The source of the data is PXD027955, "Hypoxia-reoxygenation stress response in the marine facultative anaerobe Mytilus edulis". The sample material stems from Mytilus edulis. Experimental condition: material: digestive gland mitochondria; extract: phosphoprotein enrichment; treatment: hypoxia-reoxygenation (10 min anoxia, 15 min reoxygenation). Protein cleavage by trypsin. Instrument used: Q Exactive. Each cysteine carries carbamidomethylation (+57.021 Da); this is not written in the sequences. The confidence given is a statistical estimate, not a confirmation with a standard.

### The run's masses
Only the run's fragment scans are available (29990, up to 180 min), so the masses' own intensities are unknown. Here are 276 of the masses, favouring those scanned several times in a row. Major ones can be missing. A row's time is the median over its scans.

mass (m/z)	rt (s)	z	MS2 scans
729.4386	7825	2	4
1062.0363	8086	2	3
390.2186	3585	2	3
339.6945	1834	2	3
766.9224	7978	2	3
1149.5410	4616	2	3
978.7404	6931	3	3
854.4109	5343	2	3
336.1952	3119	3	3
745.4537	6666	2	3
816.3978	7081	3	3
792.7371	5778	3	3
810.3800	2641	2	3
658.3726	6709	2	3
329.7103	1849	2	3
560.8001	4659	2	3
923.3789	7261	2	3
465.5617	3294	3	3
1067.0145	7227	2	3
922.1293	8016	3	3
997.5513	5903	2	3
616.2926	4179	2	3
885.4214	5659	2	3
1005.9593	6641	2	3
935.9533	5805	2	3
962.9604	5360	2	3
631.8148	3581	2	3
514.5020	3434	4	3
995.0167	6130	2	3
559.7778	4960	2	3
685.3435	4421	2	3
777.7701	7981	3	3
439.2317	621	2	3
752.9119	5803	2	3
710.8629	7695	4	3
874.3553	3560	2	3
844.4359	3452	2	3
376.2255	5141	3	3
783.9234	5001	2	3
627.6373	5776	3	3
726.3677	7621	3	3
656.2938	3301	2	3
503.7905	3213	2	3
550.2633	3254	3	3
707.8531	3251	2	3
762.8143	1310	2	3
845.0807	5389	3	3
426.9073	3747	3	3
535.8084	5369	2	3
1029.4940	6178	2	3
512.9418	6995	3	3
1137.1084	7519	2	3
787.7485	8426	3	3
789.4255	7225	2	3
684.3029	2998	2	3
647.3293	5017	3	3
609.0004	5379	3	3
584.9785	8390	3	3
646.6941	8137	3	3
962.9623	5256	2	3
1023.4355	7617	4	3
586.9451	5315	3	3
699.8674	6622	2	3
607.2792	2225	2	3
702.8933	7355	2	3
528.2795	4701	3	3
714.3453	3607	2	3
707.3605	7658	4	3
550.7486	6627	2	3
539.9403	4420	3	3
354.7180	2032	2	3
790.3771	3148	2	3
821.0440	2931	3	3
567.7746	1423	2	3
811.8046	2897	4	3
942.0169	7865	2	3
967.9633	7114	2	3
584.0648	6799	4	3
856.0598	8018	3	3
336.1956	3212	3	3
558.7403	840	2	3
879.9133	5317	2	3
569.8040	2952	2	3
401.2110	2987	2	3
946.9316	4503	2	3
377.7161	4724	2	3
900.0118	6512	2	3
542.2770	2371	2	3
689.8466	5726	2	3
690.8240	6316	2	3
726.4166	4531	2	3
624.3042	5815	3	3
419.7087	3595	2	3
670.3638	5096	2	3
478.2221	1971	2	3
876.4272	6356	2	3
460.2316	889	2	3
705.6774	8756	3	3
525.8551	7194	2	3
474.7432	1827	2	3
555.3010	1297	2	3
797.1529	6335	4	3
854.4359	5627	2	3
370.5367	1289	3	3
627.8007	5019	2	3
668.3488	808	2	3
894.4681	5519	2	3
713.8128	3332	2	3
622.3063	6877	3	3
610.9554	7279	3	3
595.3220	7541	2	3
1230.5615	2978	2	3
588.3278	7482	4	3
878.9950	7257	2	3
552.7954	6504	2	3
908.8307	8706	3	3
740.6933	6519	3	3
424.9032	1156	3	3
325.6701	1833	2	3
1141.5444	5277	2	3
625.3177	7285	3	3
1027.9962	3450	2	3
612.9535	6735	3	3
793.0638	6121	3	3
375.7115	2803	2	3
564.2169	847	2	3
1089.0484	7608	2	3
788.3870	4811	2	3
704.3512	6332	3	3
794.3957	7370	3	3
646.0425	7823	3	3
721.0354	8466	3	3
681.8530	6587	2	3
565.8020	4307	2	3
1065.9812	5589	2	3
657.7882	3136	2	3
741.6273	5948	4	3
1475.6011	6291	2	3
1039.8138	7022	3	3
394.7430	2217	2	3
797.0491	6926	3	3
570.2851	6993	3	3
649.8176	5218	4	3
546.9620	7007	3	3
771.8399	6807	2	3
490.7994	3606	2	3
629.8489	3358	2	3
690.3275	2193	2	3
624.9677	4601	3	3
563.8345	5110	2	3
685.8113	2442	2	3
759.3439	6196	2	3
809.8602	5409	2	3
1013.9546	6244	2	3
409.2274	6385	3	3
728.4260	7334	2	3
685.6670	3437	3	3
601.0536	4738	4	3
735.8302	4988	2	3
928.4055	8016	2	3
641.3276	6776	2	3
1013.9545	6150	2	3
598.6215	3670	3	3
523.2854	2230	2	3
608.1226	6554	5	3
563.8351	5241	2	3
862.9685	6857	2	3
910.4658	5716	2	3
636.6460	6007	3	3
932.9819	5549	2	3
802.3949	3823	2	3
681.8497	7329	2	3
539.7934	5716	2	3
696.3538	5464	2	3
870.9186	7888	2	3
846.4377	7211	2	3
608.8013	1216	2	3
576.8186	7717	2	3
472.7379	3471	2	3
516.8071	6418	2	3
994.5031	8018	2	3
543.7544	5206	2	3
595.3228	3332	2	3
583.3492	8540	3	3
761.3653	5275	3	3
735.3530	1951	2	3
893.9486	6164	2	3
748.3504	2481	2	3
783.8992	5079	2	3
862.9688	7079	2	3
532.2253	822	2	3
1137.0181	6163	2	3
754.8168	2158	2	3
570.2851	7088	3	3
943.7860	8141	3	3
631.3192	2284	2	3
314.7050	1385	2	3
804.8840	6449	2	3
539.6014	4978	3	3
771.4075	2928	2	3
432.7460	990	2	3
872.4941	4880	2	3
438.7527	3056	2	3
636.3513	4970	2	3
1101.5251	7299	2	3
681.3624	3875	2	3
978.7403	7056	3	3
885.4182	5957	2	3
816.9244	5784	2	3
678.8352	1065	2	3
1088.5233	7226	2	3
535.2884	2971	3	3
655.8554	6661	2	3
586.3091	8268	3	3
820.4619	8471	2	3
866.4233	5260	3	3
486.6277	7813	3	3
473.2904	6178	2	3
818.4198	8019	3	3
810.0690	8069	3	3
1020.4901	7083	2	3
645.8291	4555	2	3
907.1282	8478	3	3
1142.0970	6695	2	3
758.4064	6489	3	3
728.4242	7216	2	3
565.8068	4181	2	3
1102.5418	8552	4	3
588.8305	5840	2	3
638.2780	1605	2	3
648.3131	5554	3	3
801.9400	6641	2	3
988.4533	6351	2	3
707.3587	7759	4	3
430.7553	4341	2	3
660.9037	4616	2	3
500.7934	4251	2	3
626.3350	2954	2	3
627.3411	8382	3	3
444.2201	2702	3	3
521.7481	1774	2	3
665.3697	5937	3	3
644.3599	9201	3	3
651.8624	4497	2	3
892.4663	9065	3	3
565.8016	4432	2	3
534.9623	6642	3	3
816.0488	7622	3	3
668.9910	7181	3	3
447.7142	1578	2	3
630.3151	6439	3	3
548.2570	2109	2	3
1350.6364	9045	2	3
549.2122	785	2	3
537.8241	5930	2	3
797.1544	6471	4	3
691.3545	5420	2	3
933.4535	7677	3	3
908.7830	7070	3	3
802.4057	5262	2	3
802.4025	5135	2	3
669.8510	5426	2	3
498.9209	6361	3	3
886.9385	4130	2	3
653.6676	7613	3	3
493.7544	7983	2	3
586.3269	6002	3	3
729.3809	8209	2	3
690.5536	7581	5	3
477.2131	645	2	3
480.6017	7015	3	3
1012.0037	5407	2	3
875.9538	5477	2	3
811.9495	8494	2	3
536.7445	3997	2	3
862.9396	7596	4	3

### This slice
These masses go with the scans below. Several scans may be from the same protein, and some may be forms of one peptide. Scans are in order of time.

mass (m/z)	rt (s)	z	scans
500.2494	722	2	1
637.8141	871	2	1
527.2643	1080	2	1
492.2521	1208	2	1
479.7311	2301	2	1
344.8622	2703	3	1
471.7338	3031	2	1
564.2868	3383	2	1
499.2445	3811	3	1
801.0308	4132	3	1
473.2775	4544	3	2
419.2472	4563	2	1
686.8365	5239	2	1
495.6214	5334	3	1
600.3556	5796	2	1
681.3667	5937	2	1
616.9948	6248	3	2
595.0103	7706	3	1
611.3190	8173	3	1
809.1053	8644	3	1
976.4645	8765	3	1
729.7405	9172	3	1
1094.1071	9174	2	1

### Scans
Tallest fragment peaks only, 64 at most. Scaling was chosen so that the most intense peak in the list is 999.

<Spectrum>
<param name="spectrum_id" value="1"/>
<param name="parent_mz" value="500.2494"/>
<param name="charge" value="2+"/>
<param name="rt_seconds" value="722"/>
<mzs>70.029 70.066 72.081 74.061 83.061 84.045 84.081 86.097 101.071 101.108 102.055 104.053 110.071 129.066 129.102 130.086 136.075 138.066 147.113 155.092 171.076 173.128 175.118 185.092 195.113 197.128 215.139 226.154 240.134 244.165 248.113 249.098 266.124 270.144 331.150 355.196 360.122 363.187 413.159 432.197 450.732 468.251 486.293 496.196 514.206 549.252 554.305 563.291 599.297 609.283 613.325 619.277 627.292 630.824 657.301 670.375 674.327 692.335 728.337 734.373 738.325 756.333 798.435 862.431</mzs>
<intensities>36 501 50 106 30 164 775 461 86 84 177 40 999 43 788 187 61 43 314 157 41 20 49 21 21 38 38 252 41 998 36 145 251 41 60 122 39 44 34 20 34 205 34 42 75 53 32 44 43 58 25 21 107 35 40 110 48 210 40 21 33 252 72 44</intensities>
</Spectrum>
Top candidate: HQM[Oxidation]TLEPK [firm]
Peaks accounted for: 147.113 = y1, 244.165 = y2, 486.293 = y4, 734.373 = y6, 862.431 = y7, 266.124 = b2, 413.159 = b3, 514.206 = b4, 627.292 = b5, 756.333 = b6, 129.102 = y1-H2O, 130.086 = y1-NH3, 226.154 = y2-H2O, 355.196 = y3-H2O, 670.375 = y6-CH4SO, 798.435 = y7-CH4SO, 248.113 = b2-H2O, 249.098 = b2-NH3, 496.196 = b4-H2O, 563.291 = b5-CH4SO, 609.283 = b5-H2O, 692.335 = b6-CH4SO, 738.325 = b6-H2O, 599.297 = a5, 728.337 = a6, 468.251 = prec-CH4SO++, 197.128 = TL-H2O internal, 215.139 = TL internal, 70.066 = imm P, 74.061 = imm T, 84.045 = imm E-H2O, 84.081 = imm K-NH3, 86.097 = imm L/I, 101.071 = imm Q, 101.108 = imm K, 102.055 = imm E, 104.053 = imm M, 110.071 = imm H

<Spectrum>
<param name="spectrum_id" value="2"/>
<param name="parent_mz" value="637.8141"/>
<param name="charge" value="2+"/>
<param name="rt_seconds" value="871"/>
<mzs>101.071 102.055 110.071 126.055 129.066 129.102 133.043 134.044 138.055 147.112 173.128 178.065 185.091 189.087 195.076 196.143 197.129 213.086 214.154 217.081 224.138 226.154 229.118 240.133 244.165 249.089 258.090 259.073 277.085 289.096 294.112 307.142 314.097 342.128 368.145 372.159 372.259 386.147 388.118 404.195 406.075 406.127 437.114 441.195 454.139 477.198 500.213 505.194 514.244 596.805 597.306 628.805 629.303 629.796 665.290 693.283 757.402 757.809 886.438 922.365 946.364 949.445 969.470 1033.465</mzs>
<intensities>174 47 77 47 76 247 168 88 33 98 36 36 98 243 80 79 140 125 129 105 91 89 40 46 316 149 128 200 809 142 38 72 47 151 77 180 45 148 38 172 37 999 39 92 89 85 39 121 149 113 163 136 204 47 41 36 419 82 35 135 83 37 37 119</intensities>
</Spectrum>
Top candidate: QLM[Oxidation]EPCQKPK [good]
Peaks accounted for: 147.112 = y1, 244.165 = y2, 372.259 = y3, 757.402 = y6, 886.438 = y7, 129.102 = y1-H2O, 226.154 = y2-H2O, 224.138 = b2-H2O, 372.159 = b3-NH3, 500.213 = b4-H2O, 101.071 = a1, 214.154 = a2, 628.805 = prec-H2O++, 629.303 = prec-NH3++, 386.147 = PCQ internal, 514.244 = PCQK internal, 102.055 = imm E, 133.043 = imm C(cam)

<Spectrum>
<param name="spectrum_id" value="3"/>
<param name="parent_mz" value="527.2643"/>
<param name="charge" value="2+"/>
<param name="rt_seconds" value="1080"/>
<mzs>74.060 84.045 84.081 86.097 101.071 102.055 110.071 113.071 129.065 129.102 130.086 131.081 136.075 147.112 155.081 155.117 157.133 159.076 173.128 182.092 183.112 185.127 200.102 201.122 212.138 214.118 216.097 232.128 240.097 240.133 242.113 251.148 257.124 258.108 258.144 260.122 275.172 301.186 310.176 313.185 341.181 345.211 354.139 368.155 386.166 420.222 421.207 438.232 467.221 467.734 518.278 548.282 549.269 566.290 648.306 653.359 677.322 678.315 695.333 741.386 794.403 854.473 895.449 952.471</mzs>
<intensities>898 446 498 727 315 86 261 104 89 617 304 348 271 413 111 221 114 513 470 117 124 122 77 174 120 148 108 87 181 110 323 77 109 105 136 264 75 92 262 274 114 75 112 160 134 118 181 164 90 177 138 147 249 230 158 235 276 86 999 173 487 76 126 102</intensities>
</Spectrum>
Top candidate: TGTVEQQYK [firm]
Peaks accounted for: 147.112 = y1, 310.176 = y2, 438.232 = y3, 566.290 = y4, 695.333 = y5, 794.403 = y6, 895.449 = y7, 952.471 = y8, 159.076 = b2, 260.122 = b3, 129.102 = y1-H2O, 130.086 = y1-NH3, 420.222 = y3-H2O, 421.207 = y3-NH3, 548.282 = y4-H2O, 549.269 = y4-NH3, 677.322 = y5-H2O, 467.734 = y8-H2O++, 242.113 = b3-H2O, 341.181 = b4-H2O, 74.060 = a1, 131.081 = a2, 232.128 = a3, 173.128 = TV-CO internal, 183.112 = TV-H2O internal, 201.122 = TV internal, 240.097 = EQ-H2O internal, 240.133 = GTV-H2O internal, 257.124 = QQ internal, 258.108 = EQ internal, 258.144 = GTV internal, 368.155 = EQQ-H2O internal, 386.166 = EQQ internal, 84.045 = imm E-H2O, 84.081 = imm K-NH3, 101.071 = imm Q, 102.055 = imm E, 136.075 = imm Y

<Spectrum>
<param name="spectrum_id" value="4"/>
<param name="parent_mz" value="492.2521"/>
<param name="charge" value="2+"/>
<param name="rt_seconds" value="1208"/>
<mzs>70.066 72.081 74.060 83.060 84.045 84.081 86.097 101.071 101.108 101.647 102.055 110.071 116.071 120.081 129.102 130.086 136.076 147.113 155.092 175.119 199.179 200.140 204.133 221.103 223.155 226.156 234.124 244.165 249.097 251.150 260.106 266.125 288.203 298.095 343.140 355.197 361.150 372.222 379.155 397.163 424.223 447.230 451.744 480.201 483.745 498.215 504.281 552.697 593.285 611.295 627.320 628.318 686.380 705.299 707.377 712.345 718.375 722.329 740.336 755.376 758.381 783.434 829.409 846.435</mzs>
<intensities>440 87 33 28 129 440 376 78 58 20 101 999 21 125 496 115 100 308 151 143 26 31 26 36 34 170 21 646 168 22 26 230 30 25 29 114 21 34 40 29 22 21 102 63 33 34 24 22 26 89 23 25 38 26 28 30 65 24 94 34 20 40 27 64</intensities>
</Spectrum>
Compared with scan 1, this peptide measures about 15.99 Da lighter. The peaks in common include scan 1's b2, y1 and y2. Shifted by that mass: scan 1's b3 to 397.163, b4 to 498.215, b5 to 611.295, b6 to 740.336, y6 to 718.375.
Top candidate: HQMTLEPK [firm]
Peaks accounted for: 147.113 = y1, 244.165 = y2, 718.375 = y6, 846.435 = y7, 266.125 = b2, 397.163 = b3, 498.215 = b4, 611.295 = b5, 740.336 = b6, 129.102 = y1-H2O, 130.086 = y1-NH3, 226.156 = y2-H2O, 355.197 = y3-H2O, 829.409 = y7-NH3, 249.097 = b2-NH3, 379.155 = b3-H2O, 480.201 = b4-H2O, 593.285 = b5-H2O, 722.329 = b6-H2O, 712.345 = a6, 483.745 = prec-NH3++, 260.106 = QM internal, 70.066 = imm P, 74.060 = imm T, 84.045 = imm E-H2O, 84.081 = imm K-NH3, 86.097 = imm L/I, 101.071 = imm Q, 101.108 = imm K, 102.055 = imm E, 110.071 = imm H

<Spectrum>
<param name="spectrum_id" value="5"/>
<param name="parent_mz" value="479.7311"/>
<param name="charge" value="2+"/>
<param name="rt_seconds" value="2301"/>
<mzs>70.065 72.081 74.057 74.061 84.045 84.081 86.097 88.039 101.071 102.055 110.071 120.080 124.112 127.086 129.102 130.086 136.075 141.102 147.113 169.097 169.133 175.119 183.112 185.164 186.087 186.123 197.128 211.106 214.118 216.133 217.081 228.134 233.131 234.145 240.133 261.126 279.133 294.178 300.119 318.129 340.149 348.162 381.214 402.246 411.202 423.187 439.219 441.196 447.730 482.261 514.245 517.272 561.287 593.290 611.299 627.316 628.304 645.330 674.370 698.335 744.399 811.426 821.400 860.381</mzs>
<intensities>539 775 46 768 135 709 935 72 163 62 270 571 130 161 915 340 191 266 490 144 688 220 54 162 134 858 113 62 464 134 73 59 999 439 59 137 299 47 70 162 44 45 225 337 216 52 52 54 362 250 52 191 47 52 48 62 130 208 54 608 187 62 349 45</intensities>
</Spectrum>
Top candidate: M[Oxidation]LSETFSK [firm]
Peaks accounted for: 147.113 = y1, 234.145 = y2, 381.214 = y3, 482.261 = y4, 611.299 = y5, 698.335 = y6, 811.426 = y7, 261.126 = b2, 348.162 = b3, 129.102 = y1-H2O, 130.086 = y1-NH3, 216.133 = y2-H2O, 593.290 = y5-H2O, 197.128 = b2-CH4SO, 233.131 = a2, 447.730 = prec-CH4SO++, 300.119 = SET-H2O internal, 318.129 = SET internal, 74.061 = imm T, 84.045 = imm E-H2O, 84.081 = imm K-NH3, 86.097 = imm L/I, 102.055 = imm E, 120.080 = imm F

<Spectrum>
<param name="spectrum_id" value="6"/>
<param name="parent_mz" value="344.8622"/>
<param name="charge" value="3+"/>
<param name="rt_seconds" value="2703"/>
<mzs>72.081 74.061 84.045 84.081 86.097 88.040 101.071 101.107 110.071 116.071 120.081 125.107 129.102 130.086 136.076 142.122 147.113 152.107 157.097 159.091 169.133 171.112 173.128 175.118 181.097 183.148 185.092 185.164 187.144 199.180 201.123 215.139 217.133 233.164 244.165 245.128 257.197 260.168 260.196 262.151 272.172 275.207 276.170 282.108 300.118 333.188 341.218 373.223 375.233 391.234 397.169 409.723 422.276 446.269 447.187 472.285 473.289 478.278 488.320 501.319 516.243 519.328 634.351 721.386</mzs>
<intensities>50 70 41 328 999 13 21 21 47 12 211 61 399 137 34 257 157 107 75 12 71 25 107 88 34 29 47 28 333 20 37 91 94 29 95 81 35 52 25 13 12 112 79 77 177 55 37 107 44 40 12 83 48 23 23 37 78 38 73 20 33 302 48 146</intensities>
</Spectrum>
Top candidate: LTPSDPFKK [firm]
Peaks accounted for: 147.113 = y1, 74.061 = y1++, 275.207 = y2, 422.276 = y3, 519.328 = y4, 260.168 = y4++, 634.351 = y5, 721.386 = y6, 409.723 = y7++, 215.139 = b2, 129.102 = y1-H2O, 130.086 = y1-NH3, 257.197 = y2-H2O, 501.319 = y4-H2O, 187.144 = a2, 157.097 = PS-CO internal, 185.092 = PS internal, 217.133 = PF-CO internal, 245.128 = PF internal, 276.170 = FK internal, 282.108 = PSD-H2O internal, 300.118 = PSD internal, 373.223 = PFK internal, 397.169 = PSDP internal, 447.187 = SDPF internal, 84.081 = imm K-NH3, 86.097 = imm L/I, 88.040 = imm D, 101.107 = imm K, 120.081 = imm F

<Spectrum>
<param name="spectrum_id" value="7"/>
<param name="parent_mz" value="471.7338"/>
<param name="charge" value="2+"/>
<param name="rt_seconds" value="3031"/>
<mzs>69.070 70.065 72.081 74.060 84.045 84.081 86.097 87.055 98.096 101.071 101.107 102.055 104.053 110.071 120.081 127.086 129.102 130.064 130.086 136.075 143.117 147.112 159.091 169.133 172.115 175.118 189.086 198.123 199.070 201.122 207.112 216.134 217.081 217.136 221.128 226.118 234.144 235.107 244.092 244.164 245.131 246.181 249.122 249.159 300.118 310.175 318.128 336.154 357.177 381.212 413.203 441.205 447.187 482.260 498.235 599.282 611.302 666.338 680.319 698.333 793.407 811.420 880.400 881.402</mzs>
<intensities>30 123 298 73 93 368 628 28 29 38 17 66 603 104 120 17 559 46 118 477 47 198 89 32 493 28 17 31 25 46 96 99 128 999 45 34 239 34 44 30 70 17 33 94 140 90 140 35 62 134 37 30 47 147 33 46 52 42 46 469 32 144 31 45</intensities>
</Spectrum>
Against scan 5, the neutral mass is about 15.99 Da lighter. Shared peaks include that scan's y1, y2, y3, y4, y5, y6 and y7. Moved by the same mass: scan 5's b2 to 245.131.
Top candidate: MLSETFSK [firm]
Peaks accounted for: 147.112 = y1, 234.144 = y2, 381.212 = y3, 482.260 = y4, 611.302 = y5, 698.333 = y6, 811.420 = y7, 245.131 = b2, 129.102 = y1-H2O, 130.086 = y1-NH3, 216.134 = y2-H2O, 680.319 = y6-H2O, 793.407 = y7-H2O, 217.136 = a2, 189.086 = SE-CO internal, 199.070 = SE-H2O internal, 201.122 = LS internal, 207.112 = FS-CO internal, 217.081 = SE internal, 221.128 = TF-CO internal, 235.107 = FS internal, 249.122 = TF internal, 300.118 = SET-H2O internal, 318.128 = SET internal, 336.154 = TFS internal, 74.060 = imm T, 84.045 = imm E-H2O, 84.081 = imm K-NH3, 86.097 = imm L/I, 101.107 = imm K, 102.055 = imm E, 104.053 = imm M, 120.081 = imm F

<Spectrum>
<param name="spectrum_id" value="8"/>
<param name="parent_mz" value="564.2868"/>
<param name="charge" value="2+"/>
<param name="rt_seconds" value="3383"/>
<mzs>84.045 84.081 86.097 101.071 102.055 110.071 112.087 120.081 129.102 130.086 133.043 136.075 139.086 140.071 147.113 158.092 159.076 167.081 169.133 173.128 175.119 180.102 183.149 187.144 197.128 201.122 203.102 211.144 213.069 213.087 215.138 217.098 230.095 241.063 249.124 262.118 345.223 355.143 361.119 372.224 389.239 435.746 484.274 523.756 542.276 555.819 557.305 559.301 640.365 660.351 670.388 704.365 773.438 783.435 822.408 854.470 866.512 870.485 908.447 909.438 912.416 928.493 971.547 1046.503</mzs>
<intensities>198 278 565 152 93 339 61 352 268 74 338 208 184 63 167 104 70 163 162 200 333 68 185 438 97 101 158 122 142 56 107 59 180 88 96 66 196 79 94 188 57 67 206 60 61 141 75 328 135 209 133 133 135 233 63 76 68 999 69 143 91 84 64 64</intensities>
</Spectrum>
Top candidate: CPPLTPGVMR [firm]
Peaks accounted for: 175.119 = y1, 559.301 = y5, 660.351 = y6, 773.438 = y7, 870.485 = y8, 435.746 = y8++, 484.274 = y9++, 355.143 = b3, 158.092 = y1-NH3, 542.276 = y5-NH3, 133.043 = a1, 230.095 = a2, 86.097 = imm L/I, 112.087 = imm R-NH3

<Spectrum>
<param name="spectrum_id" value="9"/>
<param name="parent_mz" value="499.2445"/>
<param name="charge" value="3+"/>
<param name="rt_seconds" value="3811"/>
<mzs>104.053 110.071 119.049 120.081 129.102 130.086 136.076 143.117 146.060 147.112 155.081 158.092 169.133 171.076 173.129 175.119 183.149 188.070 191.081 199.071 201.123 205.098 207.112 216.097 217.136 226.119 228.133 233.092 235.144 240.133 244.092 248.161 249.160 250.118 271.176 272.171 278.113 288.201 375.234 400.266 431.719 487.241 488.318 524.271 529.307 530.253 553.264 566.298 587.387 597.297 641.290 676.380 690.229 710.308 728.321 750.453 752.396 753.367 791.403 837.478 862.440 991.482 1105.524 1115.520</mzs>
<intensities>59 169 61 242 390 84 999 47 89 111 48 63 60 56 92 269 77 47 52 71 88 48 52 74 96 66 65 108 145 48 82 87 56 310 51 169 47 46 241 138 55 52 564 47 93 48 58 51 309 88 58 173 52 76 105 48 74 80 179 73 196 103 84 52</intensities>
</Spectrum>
Top candidate: NYINEADFEKPR [firm]
Peaks accounted for: 175.119 = y1, 272.171 = y2, 400.266 = y3, 529.307 = y4, 676.380 = y5, 791.403 = y6, 862.440 = y7, 431.719 = y7++, 991.482 = y8, 1105.524 = y9, 553.264 = y9++, 278.113 = b2, 158.092 = y1-NH3, 487.241 = y8-H2O++, 250.118 = a2, 216.097 = NE-CO internal, 228.133 = IN internal, 244.092 = NE internal, 120.081 = imm F, 136.076 = imm Y

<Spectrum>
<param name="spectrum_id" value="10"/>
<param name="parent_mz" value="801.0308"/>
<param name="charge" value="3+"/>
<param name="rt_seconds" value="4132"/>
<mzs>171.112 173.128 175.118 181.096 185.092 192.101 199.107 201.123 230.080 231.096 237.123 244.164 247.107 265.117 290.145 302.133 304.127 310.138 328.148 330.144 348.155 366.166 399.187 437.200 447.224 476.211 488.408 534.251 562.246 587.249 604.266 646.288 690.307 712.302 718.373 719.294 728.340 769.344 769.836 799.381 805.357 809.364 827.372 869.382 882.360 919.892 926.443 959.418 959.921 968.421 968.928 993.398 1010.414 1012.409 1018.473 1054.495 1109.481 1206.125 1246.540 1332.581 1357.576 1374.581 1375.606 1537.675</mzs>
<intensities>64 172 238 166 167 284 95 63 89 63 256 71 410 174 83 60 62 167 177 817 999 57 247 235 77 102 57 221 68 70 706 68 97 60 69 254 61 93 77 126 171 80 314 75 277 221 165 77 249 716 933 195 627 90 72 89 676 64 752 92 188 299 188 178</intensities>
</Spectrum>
Top candidate: YTTVPTEAYQHVQYDQGEDR picked at isotope +1 [good]
Peaks accounted for: 175.118 = y1, 290.145 = y2, 476.211 = y4, 604.266 = y5, 719.294 = y6, 882.360 = y7, 1010.414 = y8, 1109.481 = y9, 1246.540 = y10, 1374.581 = y11, 1537.675 = y12, 769.344 = y12++, 869.382 = y14++, 919.892 = y15++, 968.421 = y16++, 265.117 = b2, 366.166 = b3, 587.249 = y5-NH3, 993.398 = y8-NH3, 1357.576 = y11-NH3, 959.418 = y16-H2O++, 959.921 = y16-NH3++, 247.107 = b2-H2O, 348.155 = b3-H2O, 447.224 = b4-H2O, 237.123 = a2, 171.112 = PT-CO internal, 173.128 = TV-CO internal, 181.096 = PT-H2O internal, 199.107 = PT internal, 201.123 = TV internal, 231.096 = TE internal, 302.133 = TEA internal, 310.138 = PTE-H2O internal, 328.148 = PTE internal, 399.187 = PTEA internal, 562.246 = PTEAY internal, 690.307 = PTEAYQ internal, 968.928 = y16++ M+1

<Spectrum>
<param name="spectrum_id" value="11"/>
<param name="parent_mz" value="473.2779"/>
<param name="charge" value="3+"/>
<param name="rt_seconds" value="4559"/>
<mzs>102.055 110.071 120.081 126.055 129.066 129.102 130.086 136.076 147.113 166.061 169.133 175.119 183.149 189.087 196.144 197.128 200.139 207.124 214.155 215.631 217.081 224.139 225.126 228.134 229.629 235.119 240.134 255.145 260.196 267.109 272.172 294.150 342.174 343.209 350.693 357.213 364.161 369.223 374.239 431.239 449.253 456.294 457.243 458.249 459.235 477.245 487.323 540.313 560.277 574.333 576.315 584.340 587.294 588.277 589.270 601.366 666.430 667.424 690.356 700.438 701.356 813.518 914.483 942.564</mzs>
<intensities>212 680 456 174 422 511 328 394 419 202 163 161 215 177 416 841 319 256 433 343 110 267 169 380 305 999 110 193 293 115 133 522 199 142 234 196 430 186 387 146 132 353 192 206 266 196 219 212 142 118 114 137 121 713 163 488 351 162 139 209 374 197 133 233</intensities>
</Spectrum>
Top candidate: QIPHELVNINLK [firm]
Peaks accounted for: 147.113 = y1, 260.196 = y2, 374.239 = y3, 487.323 = y4, 601.366 = y5, 700.438 = y6, 813.518 = y7, 942.564 = y8, 540.313 = y9++, 129.102 = y1-H2O, 130.086 = y1-NH3, 357.213 = y3-NH3, 584.340 = y5-NH3, 224.139 = b2-H2O, 225.126 = b2-NH3, 458.249 = b4-H2O, 459.235 = b4-NH3, 229.629 = b4-H2O++, 587.294 = b5-H2O, 588.277 = b5-NH3, 294.150 = b5-H2O++, 701.356 = b6-NH3, 350.693 = b6-H2O++, 457.243 = b8-H2O++, 214.155 = a2, 200.139 = NI-CO internal, 207.124 = PH-CO internal, 228.134 = NI internal, 235.119 = PH internal, 267.109 = HE internal, 342.174 = NIN internal, 364.161 = PHE internal, 477.245 = IPHE internal, 576.315 = PHELV internal, 690.356 = PHELVN internal, 102.055 = imm E, 110.071 = imm H

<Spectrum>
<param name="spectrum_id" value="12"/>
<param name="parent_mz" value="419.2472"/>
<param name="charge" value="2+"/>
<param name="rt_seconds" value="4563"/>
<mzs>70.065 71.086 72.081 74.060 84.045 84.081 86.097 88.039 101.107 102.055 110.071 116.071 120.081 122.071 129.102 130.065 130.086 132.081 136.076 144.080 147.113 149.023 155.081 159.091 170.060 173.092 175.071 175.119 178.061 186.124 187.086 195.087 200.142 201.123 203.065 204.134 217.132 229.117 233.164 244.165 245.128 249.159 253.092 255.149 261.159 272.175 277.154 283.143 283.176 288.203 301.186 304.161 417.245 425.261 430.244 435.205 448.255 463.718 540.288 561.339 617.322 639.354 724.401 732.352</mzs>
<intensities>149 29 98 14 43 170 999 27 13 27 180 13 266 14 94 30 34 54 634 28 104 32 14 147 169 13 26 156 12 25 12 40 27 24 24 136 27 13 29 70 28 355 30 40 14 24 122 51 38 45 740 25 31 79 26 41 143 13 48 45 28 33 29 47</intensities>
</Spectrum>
Top candidate: LYIFPGK [firm]
Peaks accounted for: 147.113 = y1, 204.134 = y2, 301.186 = y3, 448.255 = y4, 561.339 = y5, 724.401 = y6, 277.154 = b2, 129.102 = y1-H2O, 130.086 = y1-NH3, 186.124 = y2-H2O, 283.176 = y3-H2O, 430.244 = y4-H2O, 249.159 = a2, 155.081 = PG internal, 217.132 = FP-CO internal, 233.164 = IF-CO internal, 245.128 = FP internal, 261.159 = IF internal, 70.065 = imm P, 84.081 = imm K-NH3, 86.097 = imm L/I, 101.107 = imm K, 120.081 = imm F, 136.076 = imm Y

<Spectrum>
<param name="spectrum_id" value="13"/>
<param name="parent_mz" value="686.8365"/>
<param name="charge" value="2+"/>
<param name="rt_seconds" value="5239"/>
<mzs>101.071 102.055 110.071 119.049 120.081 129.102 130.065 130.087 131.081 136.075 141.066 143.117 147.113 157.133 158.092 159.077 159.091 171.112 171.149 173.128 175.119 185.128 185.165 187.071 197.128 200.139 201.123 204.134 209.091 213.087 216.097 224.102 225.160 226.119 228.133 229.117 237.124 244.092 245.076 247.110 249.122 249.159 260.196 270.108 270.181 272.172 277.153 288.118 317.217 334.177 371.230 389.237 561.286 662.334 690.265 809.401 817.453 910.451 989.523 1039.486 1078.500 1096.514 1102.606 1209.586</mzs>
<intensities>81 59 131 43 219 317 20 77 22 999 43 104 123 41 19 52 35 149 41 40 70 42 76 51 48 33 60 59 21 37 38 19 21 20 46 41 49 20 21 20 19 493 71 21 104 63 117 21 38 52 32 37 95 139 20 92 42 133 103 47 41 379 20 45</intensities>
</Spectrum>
Top candidate: YLGETFTGDELK [firm]
Peaks accounted for: 147.113 = y1, 260.196 = y2, 389.237 = y3, 561.286 = y5, 662.334 = y6, 809.401 = y7, 910.451 = y8, 1039.486 = y9, 1096.514 = y10, 1209.586 = y11, 277.153 = b2, 334.177 = b3, 129.102 = y1-H2O, 130.087 = y1-NH3, 371.230 = y3-H2O, 1078.500 = y10-H2O, 249.159 = a2, 131.081 = TG-CO internal, 141.066 = TG-H2O internal, 143.117 = LG-CO internal, 159.077 = TG internal, 171.112 = LG internal, 187.071 = GE internal, 245.076 = DE internal, 249.122 = TF internal, 270.108 = GET-H2O internal, 288.118 = GET internal, 102.055 = imm E, 120.081 = imm F, 136.075 = imm Y

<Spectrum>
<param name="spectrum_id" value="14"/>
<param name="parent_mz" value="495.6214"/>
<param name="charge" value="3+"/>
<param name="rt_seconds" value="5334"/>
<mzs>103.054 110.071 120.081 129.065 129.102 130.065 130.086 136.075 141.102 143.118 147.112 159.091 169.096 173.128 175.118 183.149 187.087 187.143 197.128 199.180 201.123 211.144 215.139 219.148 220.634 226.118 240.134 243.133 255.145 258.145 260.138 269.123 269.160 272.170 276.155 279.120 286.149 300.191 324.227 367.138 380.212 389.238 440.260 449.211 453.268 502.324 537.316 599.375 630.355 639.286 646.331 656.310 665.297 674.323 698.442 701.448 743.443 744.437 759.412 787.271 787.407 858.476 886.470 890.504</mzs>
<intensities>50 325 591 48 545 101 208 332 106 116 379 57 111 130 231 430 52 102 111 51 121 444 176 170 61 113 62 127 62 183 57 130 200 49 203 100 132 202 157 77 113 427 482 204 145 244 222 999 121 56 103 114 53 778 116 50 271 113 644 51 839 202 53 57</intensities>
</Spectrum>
Top candidate: ERYPAGLVPILEK [firm]
Peaks accounted for: 147.112 = y1, 276.155 = y2, 389.238 = y3, 502.324 = y4, 599.375 = y5, 300.191 = y5++, 698.442 = y6, 286.149 = b2, 449.211 = b3, 674.323 = b6, 787.407 = b7, 886.470 = b8, 129.102 = y1-H2O, 130.086 = y1-NH3, 258.145 = y2-H2O, 269.123 = b2-NH3, 656.310 = b6-H2O, 646.331 = a6, 759.412 = a7, 858.476 = a8, 129.065 = AG internal, 141.102 = PA-CO internal, 169.096 = PA internal, 183.149 = PI-CO internal, 197.128 = VP internal, 211.144 = PI internal, 215.139 = LE-CO internal, 226.118 = PAG internal, 243.133 = LE internal, 324.227 = PIL internal, 453.268 = PILE internal, 136.075 = imm Y

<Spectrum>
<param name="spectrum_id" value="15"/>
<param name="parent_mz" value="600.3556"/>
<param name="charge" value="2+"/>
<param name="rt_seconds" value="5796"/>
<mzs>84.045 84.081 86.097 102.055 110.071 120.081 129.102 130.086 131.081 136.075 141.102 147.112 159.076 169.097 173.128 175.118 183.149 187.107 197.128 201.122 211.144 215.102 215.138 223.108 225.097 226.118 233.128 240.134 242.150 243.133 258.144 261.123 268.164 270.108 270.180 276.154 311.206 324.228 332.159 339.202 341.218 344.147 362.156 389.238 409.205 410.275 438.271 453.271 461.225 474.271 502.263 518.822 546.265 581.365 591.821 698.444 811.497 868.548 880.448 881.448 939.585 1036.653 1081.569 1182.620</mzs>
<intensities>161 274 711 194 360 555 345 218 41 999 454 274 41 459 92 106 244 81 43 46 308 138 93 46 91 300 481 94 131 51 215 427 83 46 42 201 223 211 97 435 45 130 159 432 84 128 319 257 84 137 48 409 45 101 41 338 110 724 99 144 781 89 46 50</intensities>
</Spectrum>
Against scan 14, this peptide measures about 285.15 Da lighter. The peaks in common include scan 14's y1, y2, y3 and y6. Moved by the same mass: scan 14's b7 to 502.263 (b5 here).
Top candidate: YPAGLVPILEK [firm]
Peaks accounted for: 147.112 = y1, 276.154 = y2, 389.238 = y3, 698.444 = y6, 868.548 = y8, 939.585 = y9, 518.822 = y10++, 261.123 = b2, 332.159 = b3, 502.263 = b5, 129.102 = y1-H2O, 130.086 = y1-NH3, 258.144 = y2-H2O, 581.365 = y5-H2O, 233.128 = a2, 474.271 = a5, 141.102 = PA-CO internal, 169.097 = PA internal, 183.149 = PI-CO internal, 197.128 = VP internal, 211.144 = PI internal, 215.138 = LE-CO internal, 226.118 = PAG internal, 242.150 = AGL internal, 243.133 = LE internal, 270.180 = GLV internal, 324.228 = PIL internal, 339.202 = PAGL internal, 341.218 = AGLV internal, 438.271 = PAGLV internal, 453.271 = PILE internal, 84.045 = imm E-H2O, 84.081 = imm K-NH3, 86.097 = imm L/I, 102.055 = imm E, 136.075 = imm Y

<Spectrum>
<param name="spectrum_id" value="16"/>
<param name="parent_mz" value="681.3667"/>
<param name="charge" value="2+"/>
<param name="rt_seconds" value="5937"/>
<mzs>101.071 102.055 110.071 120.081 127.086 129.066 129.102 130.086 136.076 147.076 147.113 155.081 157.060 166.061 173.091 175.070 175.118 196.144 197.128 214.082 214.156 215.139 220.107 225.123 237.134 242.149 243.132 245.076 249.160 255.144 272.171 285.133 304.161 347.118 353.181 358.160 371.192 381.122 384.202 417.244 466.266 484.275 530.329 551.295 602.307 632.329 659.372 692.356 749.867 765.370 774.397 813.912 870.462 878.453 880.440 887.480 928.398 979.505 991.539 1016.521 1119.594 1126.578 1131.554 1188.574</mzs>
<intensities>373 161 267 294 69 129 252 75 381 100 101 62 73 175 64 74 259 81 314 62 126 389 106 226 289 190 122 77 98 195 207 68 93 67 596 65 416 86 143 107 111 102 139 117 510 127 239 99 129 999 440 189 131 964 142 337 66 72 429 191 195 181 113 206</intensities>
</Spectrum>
Top candidate: EIQILYGCIPR [firm]
Peaks accounted for: 175.118 = y1, 272.171 = y2, 602.307 = y5, 765.370 = y6, 878.453 = y7, 991.539 = y8, 1119.594 = y9, 243.132 = b2, 371.192 = b3, 484.275 = b4, 255.144 = y2-NH3, 225.123 = b2-H2O, 353.181 = b3-H2O, 466.266 = b4-H2O, 102.055 = a1, 215.139 = a2, 214.156 = IQ-CO internal, 242.149 = IQ internal, 381.122 = YGC internal, 101.071 = imm Q, 136.076 = imm Y

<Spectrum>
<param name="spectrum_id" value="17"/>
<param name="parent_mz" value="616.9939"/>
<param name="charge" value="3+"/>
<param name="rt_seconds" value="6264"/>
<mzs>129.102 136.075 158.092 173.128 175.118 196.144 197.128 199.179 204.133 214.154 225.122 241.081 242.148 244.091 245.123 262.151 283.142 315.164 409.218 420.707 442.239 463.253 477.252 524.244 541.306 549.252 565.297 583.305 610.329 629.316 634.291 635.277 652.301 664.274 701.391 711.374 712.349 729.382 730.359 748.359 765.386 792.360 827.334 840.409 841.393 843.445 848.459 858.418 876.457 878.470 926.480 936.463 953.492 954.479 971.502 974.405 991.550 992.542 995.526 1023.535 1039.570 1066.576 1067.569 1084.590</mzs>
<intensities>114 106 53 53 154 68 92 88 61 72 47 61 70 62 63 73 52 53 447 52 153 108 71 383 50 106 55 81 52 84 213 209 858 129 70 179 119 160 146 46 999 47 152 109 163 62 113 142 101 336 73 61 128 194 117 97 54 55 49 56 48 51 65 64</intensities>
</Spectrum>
Top candidate: QLTKEEELLLQDFSR [firm]
Peaks accounted for: 175.118 = y1, 262.151 = y2, 409.218 = y3, 524.244 = y4, 652.301 = y5, 765.386 = y6, 878.470 = y7, 991.550 = y8, 242.148 = b2, 858.418 = b7, 971.502 = b8, 1084.590 = b9, 158.092 = y1-NH3, 245.123 = y2-NH3, 634.291 = y5-H2O, 635.277 = y5-NH3, 748.359 = y6-NH3, 225.122 = b2-NH3, 583.305 = b5-NH3, 712.349 = b6-NH3, 840.409 = b7-H2O, 841.393 = b7-NH3, 420.707 = b7-H2O++, 953.492 = b8-H2O, 954.479 = b8-NH3, 477.252 = b8-H2O++, 1066.576 = b9-H2O, 214.154 = a2, 244.091 = QD internal

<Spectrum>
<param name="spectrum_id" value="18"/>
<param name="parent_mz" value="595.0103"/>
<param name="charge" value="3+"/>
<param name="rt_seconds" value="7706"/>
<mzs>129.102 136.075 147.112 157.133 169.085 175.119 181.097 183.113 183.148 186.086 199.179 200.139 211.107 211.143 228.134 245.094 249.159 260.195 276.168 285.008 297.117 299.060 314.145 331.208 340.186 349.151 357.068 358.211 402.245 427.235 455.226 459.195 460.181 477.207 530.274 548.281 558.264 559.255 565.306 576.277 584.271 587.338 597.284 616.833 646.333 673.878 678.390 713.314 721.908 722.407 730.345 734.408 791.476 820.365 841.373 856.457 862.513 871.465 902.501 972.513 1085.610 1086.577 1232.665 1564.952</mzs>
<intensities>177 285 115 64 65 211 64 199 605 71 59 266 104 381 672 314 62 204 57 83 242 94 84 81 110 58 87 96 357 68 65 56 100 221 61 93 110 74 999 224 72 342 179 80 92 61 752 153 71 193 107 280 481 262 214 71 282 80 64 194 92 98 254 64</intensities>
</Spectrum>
Top candidate: INLPIFLTHFPTEIK [firm]
Peaks accounted for: 147.112 = y1, 260.195 = y2, 587.338 = y5, 734.408 = y6, 871.465 = y7, 972.513 = y8, 1232.665 = y10, 616.833 = y10++, 721.908 = y12++, 228.134 = b2, 129.102 = y1-H2O, 427.235 = y7-H2O++, 211.107 = b2-NH3, 200.139 = a2, 358.211 = PIF internal
Another precursor seems to contribute: QGQYVPM[Oxidation]PIEEQVAIIYAGVR [z=4] - 175.119 = y1, 186.086 = b2, 314.145 = b3, 331.208 = y3, 402.245 = y4, 477.207 = b4, 565.306 = y5, 576.277 = b5, 678.390 = y6, 791.476 = y7, 820.365 = b7, 862.513 = y8

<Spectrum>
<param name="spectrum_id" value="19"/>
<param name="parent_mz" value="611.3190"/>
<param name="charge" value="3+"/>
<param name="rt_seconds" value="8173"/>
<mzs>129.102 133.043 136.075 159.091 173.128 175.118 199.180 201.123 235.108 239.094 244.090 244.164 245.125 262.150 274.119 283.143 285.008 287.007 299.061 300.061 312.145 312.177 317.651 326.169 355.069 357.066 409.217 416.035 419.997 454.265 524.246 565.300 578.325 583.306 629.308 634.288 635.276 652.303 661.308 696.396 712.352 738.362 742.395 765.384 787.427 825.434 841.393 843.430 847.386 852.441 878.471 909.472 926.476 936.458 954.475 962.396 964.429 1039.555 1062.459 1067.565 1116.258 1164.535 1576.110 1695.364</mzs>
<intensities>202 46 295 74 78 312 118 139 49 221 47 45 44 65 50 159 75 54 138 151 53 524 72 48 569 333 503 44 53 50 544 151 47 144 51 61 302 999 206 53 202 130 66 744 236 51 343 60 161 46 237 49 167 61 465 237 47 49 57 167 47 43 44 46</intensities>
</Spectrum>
Relative to scan 17, the neutral mass is about 17.02 Da lighter. Recurring here: that scan's y1, y2, y3, y4, y5, y6 and y7. Moved by the same mass: that scan's b7 to 841.393, b8 to 954.475, b9 to 1067.565.
Top candidate: [Gln->pyro-Glu]-QLTKEEELLLQDFSR [firm]
Peaks accounted for: 175.118 = y1, 262.150 = y2, 409.217 = y3, 524.246 = y4, 652.303 = y5, 765.384 = y6, 878.471 = y7, 326.169 = b3, 454.265 = b4, 583.306 = b5, 712.352 = b6, 841.393 = b7, 954.475 = b8, 1067.565 = b9, 245.125 = y2-NH3, 634.288 = y5-H2O, 635.276 = y5-NH3, 317.651 = y5-H2O++, 852.441 = y14-NH3++, 565.300 = b5-H2O, 936.458 = b8-H2O, 926.476 = a8, 235.108 = FS internal, 244.090 = QD internal

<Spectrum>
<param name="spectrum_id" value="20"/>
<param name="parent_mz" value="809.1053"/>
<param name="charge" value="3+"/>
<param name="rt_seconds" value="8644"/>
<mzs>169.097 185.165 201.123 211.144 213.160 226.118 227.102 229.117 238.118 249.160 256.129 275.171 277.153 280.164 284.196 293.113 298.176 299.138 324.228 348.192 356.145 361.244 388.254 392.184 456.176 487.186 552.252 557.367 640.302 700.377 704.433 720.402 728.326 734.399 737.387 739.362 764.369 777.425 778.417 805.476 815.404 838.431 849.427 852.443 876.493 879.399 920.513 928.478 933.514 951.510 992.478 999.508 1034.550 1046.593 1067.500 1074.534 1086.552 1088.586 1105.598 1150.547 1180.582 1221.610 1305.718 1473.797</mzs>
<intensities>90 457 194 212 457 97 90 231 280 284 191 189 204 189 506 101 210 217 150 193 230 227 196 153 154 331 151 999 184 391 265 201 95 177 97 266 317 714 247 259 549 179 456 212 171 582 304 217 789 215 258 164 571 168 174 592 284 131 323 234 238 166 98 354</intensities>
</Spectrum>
Top candidate: VIALYYEVPASLANDTFPVTLK picked at isotope +1 [firm]
Peaks accounted for: 361.244 = y3, 557.367 = y5, 704.433 = y6, 805.476 = y7, 920.513 = y8, 1034.550 = y9, 1105.598 = y10, 1305.718 = y12, 1473.797 = y14, 737.387 = y14++, 213.160 = b2, 284.196 = b3, 852.443 = b7, 951.510 = b8, 778.417 = y15-NH3++, 933.514 = b8-H2O, 185.165 = a2, 238.118 = PAS-H2O internal, 256.129 = PAS internal, 280.164 = PVT-H2O internal, 298.176 = PVT internal, 348.192 = ALY internal, 392.184 = YEV internal, 456.176 = YYE internal

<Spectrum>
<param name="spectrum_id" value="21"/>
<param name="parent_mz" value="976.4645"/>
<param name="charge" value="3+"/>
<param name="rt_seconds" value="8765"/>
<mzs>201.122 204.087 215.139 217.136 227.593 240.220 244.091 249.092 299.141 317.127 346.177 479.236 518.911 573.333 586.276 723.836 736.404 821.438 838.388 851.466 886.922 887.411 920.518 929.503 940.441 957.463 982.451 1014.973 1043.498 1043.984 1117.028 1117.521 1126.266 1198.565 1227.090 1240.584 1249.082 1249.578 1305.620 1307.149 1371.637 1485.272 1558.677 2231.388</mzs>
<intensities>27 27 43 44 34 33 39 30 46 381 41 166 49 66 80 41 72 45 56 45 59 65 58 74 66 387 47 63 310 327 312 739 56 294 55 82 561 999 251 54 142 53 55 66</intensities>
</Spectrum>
Top candidate: not identified

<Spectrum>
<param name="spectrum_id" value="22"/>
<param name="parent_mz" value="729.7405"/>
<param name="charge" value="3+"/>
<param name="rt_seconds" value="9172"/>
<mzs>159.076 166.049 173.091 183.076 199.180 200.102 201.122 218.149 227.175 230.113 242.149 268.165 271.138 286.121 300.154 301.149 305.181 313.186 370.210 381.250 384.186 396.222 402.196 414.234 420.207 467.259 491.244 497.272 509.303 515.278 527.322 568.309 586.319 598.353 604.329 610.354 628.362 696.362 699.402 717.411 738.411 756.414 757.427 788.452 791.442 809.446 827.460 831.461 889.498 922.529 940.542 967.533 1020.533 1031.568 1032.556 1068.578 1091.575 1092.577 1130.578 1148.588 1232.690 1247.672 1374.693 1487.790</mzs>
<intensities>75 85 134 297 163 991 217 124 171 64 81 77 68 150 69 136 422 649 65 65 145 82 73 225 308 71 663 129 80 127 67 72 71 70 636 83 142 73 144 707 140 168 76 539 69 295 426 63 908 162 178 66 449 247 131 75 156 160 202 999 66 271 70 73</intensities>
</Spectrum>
Top candidate: AQLLTATGALVGAMTALLADSAK [firm]
Peaks accounted for: 218.149 = y2, 305.181 = y3, 420.207 = y4, 491.244 = y5, 604.329 = y6, 717.411 = y7, 788.452 = y8, 889.498 = y9, 1020.533 = y10, 1091.575 = y11, 1148.588 = y12, 1247.672 = y13, 200.102 = b2, 313.186 = b3, 527.322 = b5, 598.353 = b6, 699.402 = b7, 756.414 = b8, 827.460 = b9, 940.542 = b10, 201.122 = y2-NH3, 402.196 = y4-H2O, 586.319 = y6-H2O, 1130.578 = y12-H2O, 183.076 = b2-NH3, 509.303 = b5-H2O, 738.411 = b8-H2O, 809.446 = b9-H2O, 922.529 = b10-H2O, 159.076 = TG internal, 173.091 = TA internal, 199.180 = LL-CO internal, 227.175 = LL internal, 230.113 = ATG internal, 242.149 = QL internal, 300.154 = LAD internal, 301.149 = ATGA internal, 1092.577 = y11 M+1

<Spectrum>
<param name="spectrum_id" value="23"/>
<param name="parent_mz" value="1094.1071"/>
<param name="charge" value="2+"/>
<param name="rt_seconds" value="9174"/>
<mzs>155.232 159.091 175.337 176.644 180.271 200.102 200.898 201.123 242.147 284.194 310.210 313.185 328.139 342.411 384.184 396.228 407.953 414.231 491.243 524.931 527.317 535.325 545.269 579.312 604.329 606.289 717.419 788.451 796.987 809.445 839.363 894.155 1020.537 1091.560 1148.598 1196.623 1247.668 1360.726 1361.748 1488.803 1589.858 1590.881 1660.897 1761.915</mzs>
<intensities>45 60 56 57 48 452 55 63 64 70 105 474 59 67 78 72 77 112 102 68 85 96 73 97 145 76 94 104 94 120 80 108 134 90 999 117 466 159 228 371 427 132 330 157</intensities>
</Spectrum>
The same neutral mass as scan 22, in a different charge state and at about the same time. Recurring here: scan 22's y5, y6, y7, y8, y10, y11, y12 and y13.
Top candidate: AQLLTATGALVGAMTALLADSAK [firm]
Peaks accounted for: 491.243 = y5, 604.329 = y6, 717.419 = y7, 788.451 = y8, 1020.537 = y10, 1091.560 = y11, 1148.598 = y12, 1247.668 = y13, 1360.726 = y14, 1488.803 = y16, 1589.858 = y17, 1660.897 = y18, 1761.915 = y19, 200.102 = b2, 313.185 = b3, 527.317 = b5, 201.123 = y2-NH3, 809.445 = b9-H2O, 242.147 = QL internal, 284.194 = ALV internal

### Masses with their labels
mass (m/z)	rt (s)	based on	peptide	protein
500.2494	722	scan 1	HQM[Oxidation]TLEPK	Metalloendopeptidase (A0A8S3RQS8)
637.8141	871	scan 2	QLM[Oxidation]EPCQKPK	-
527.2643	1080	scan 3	TGTVEQQYK	SLC39A13 (A0A8S3UEK4)
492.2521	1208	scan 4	HQMTLEPK	Metalloendopeptidase (A0A8S3RQS8)
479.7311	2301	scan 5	M[Oxidation]LSETFSK	Glutathione S-transferase omega (A0A8S3TAG4)
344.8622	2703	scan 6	LTPSDPFKK	Glutathione S-transferase omega (A0A8S3TAG4)
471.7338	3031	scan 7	MLSETFSK	Glutathione S-transferase omega (A0A8S3TAG4)
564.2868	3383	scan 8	CPPLTPGVMR	Glutathione S-transferase omega (A0A8S3TAG4)
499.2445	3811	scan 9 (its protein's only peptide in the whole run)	NYINEADFEKPR	Aes (A0A8S3Q3V0) (rests on one peptide)
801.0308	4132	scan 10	YTTVPTEAYQHVQYDQGEDR picked at isotope +1	-
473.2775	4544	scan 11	QIPHELVNINLK	Glutathione S-transferase omega (A0A8S3TAG4)
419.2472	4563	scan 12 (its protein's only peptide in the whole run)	LYIFPGK	DAO (A0A8S3V8F7) (rests on one peptide)
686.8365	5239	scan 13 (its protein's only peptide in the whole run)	YLGETFTGDELK	Uncharacterized protein (A0A8S3UCM6) (rests on one peptide)
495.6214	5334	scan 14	ERYPAGLVPILEK	Glutathione S-transferase omega (A0A8S3TAG4)
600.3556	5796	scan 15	YPAGLVPILEK	Glutathione S-transferase omega (A0A8S3TAG4)
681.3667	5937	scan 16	EIQILYGCIPR	Metalloendopeptidase (A0A8S3RQS8)
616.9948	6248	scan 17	QLTKEEELLLQDFSR	Translocon-associated protein subunit gamma (A0A8S3Q549)
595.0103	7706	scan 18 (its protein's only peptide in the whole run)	INLPIFLTHFPTEIK	asparagine--tRNA ligase (A0A8S3SMD8) (rests on one peptide)
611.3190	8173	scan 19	[Gln->pyro-Glu]-QLTKEEELLLQDFSR	Translocon-associated protein subunit gamma (A0A8S3Q549)
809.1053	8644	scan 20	VIALYYEVPASLANDTFPVTLK picked at isotope +1	Glutathione S-transferase omega (A0A8S3TAG4)
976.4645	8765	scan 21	not assigned	-
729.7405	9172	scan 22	AQLLTATGALVGAMTALLADSAK	SLC39A13 (A0A8S3UEK4)
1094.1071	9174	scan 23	AQLLTATGALVGAMTALLADSAK	SLC39A13 (A0A8S3UEK4)

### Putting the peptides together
- Scans 1, 4 and 16: 2 peptides of Metalloendopeptidase (MEDL_22844, A0A8S3RQS8). These scans cover residues 451-458 and 477-487 of its 672 residues.
- Scans 3, 22 and 23: 2 peptides of SLC39A13 (MEDL_54145, A0A8S3UEK4). These scans cover residues 140-148 and 236-258 of its 317 residues.
- Scans 5, 6, 7, 8, 11, 14, 15 and 20: 7 peptides of Glutathione S-transferase omega (MEDL_40796, A0A8S3TAG4). These scans cover residues 27-36, 57-68, 76-88, 112-120 and 125-154 of its 259 residues.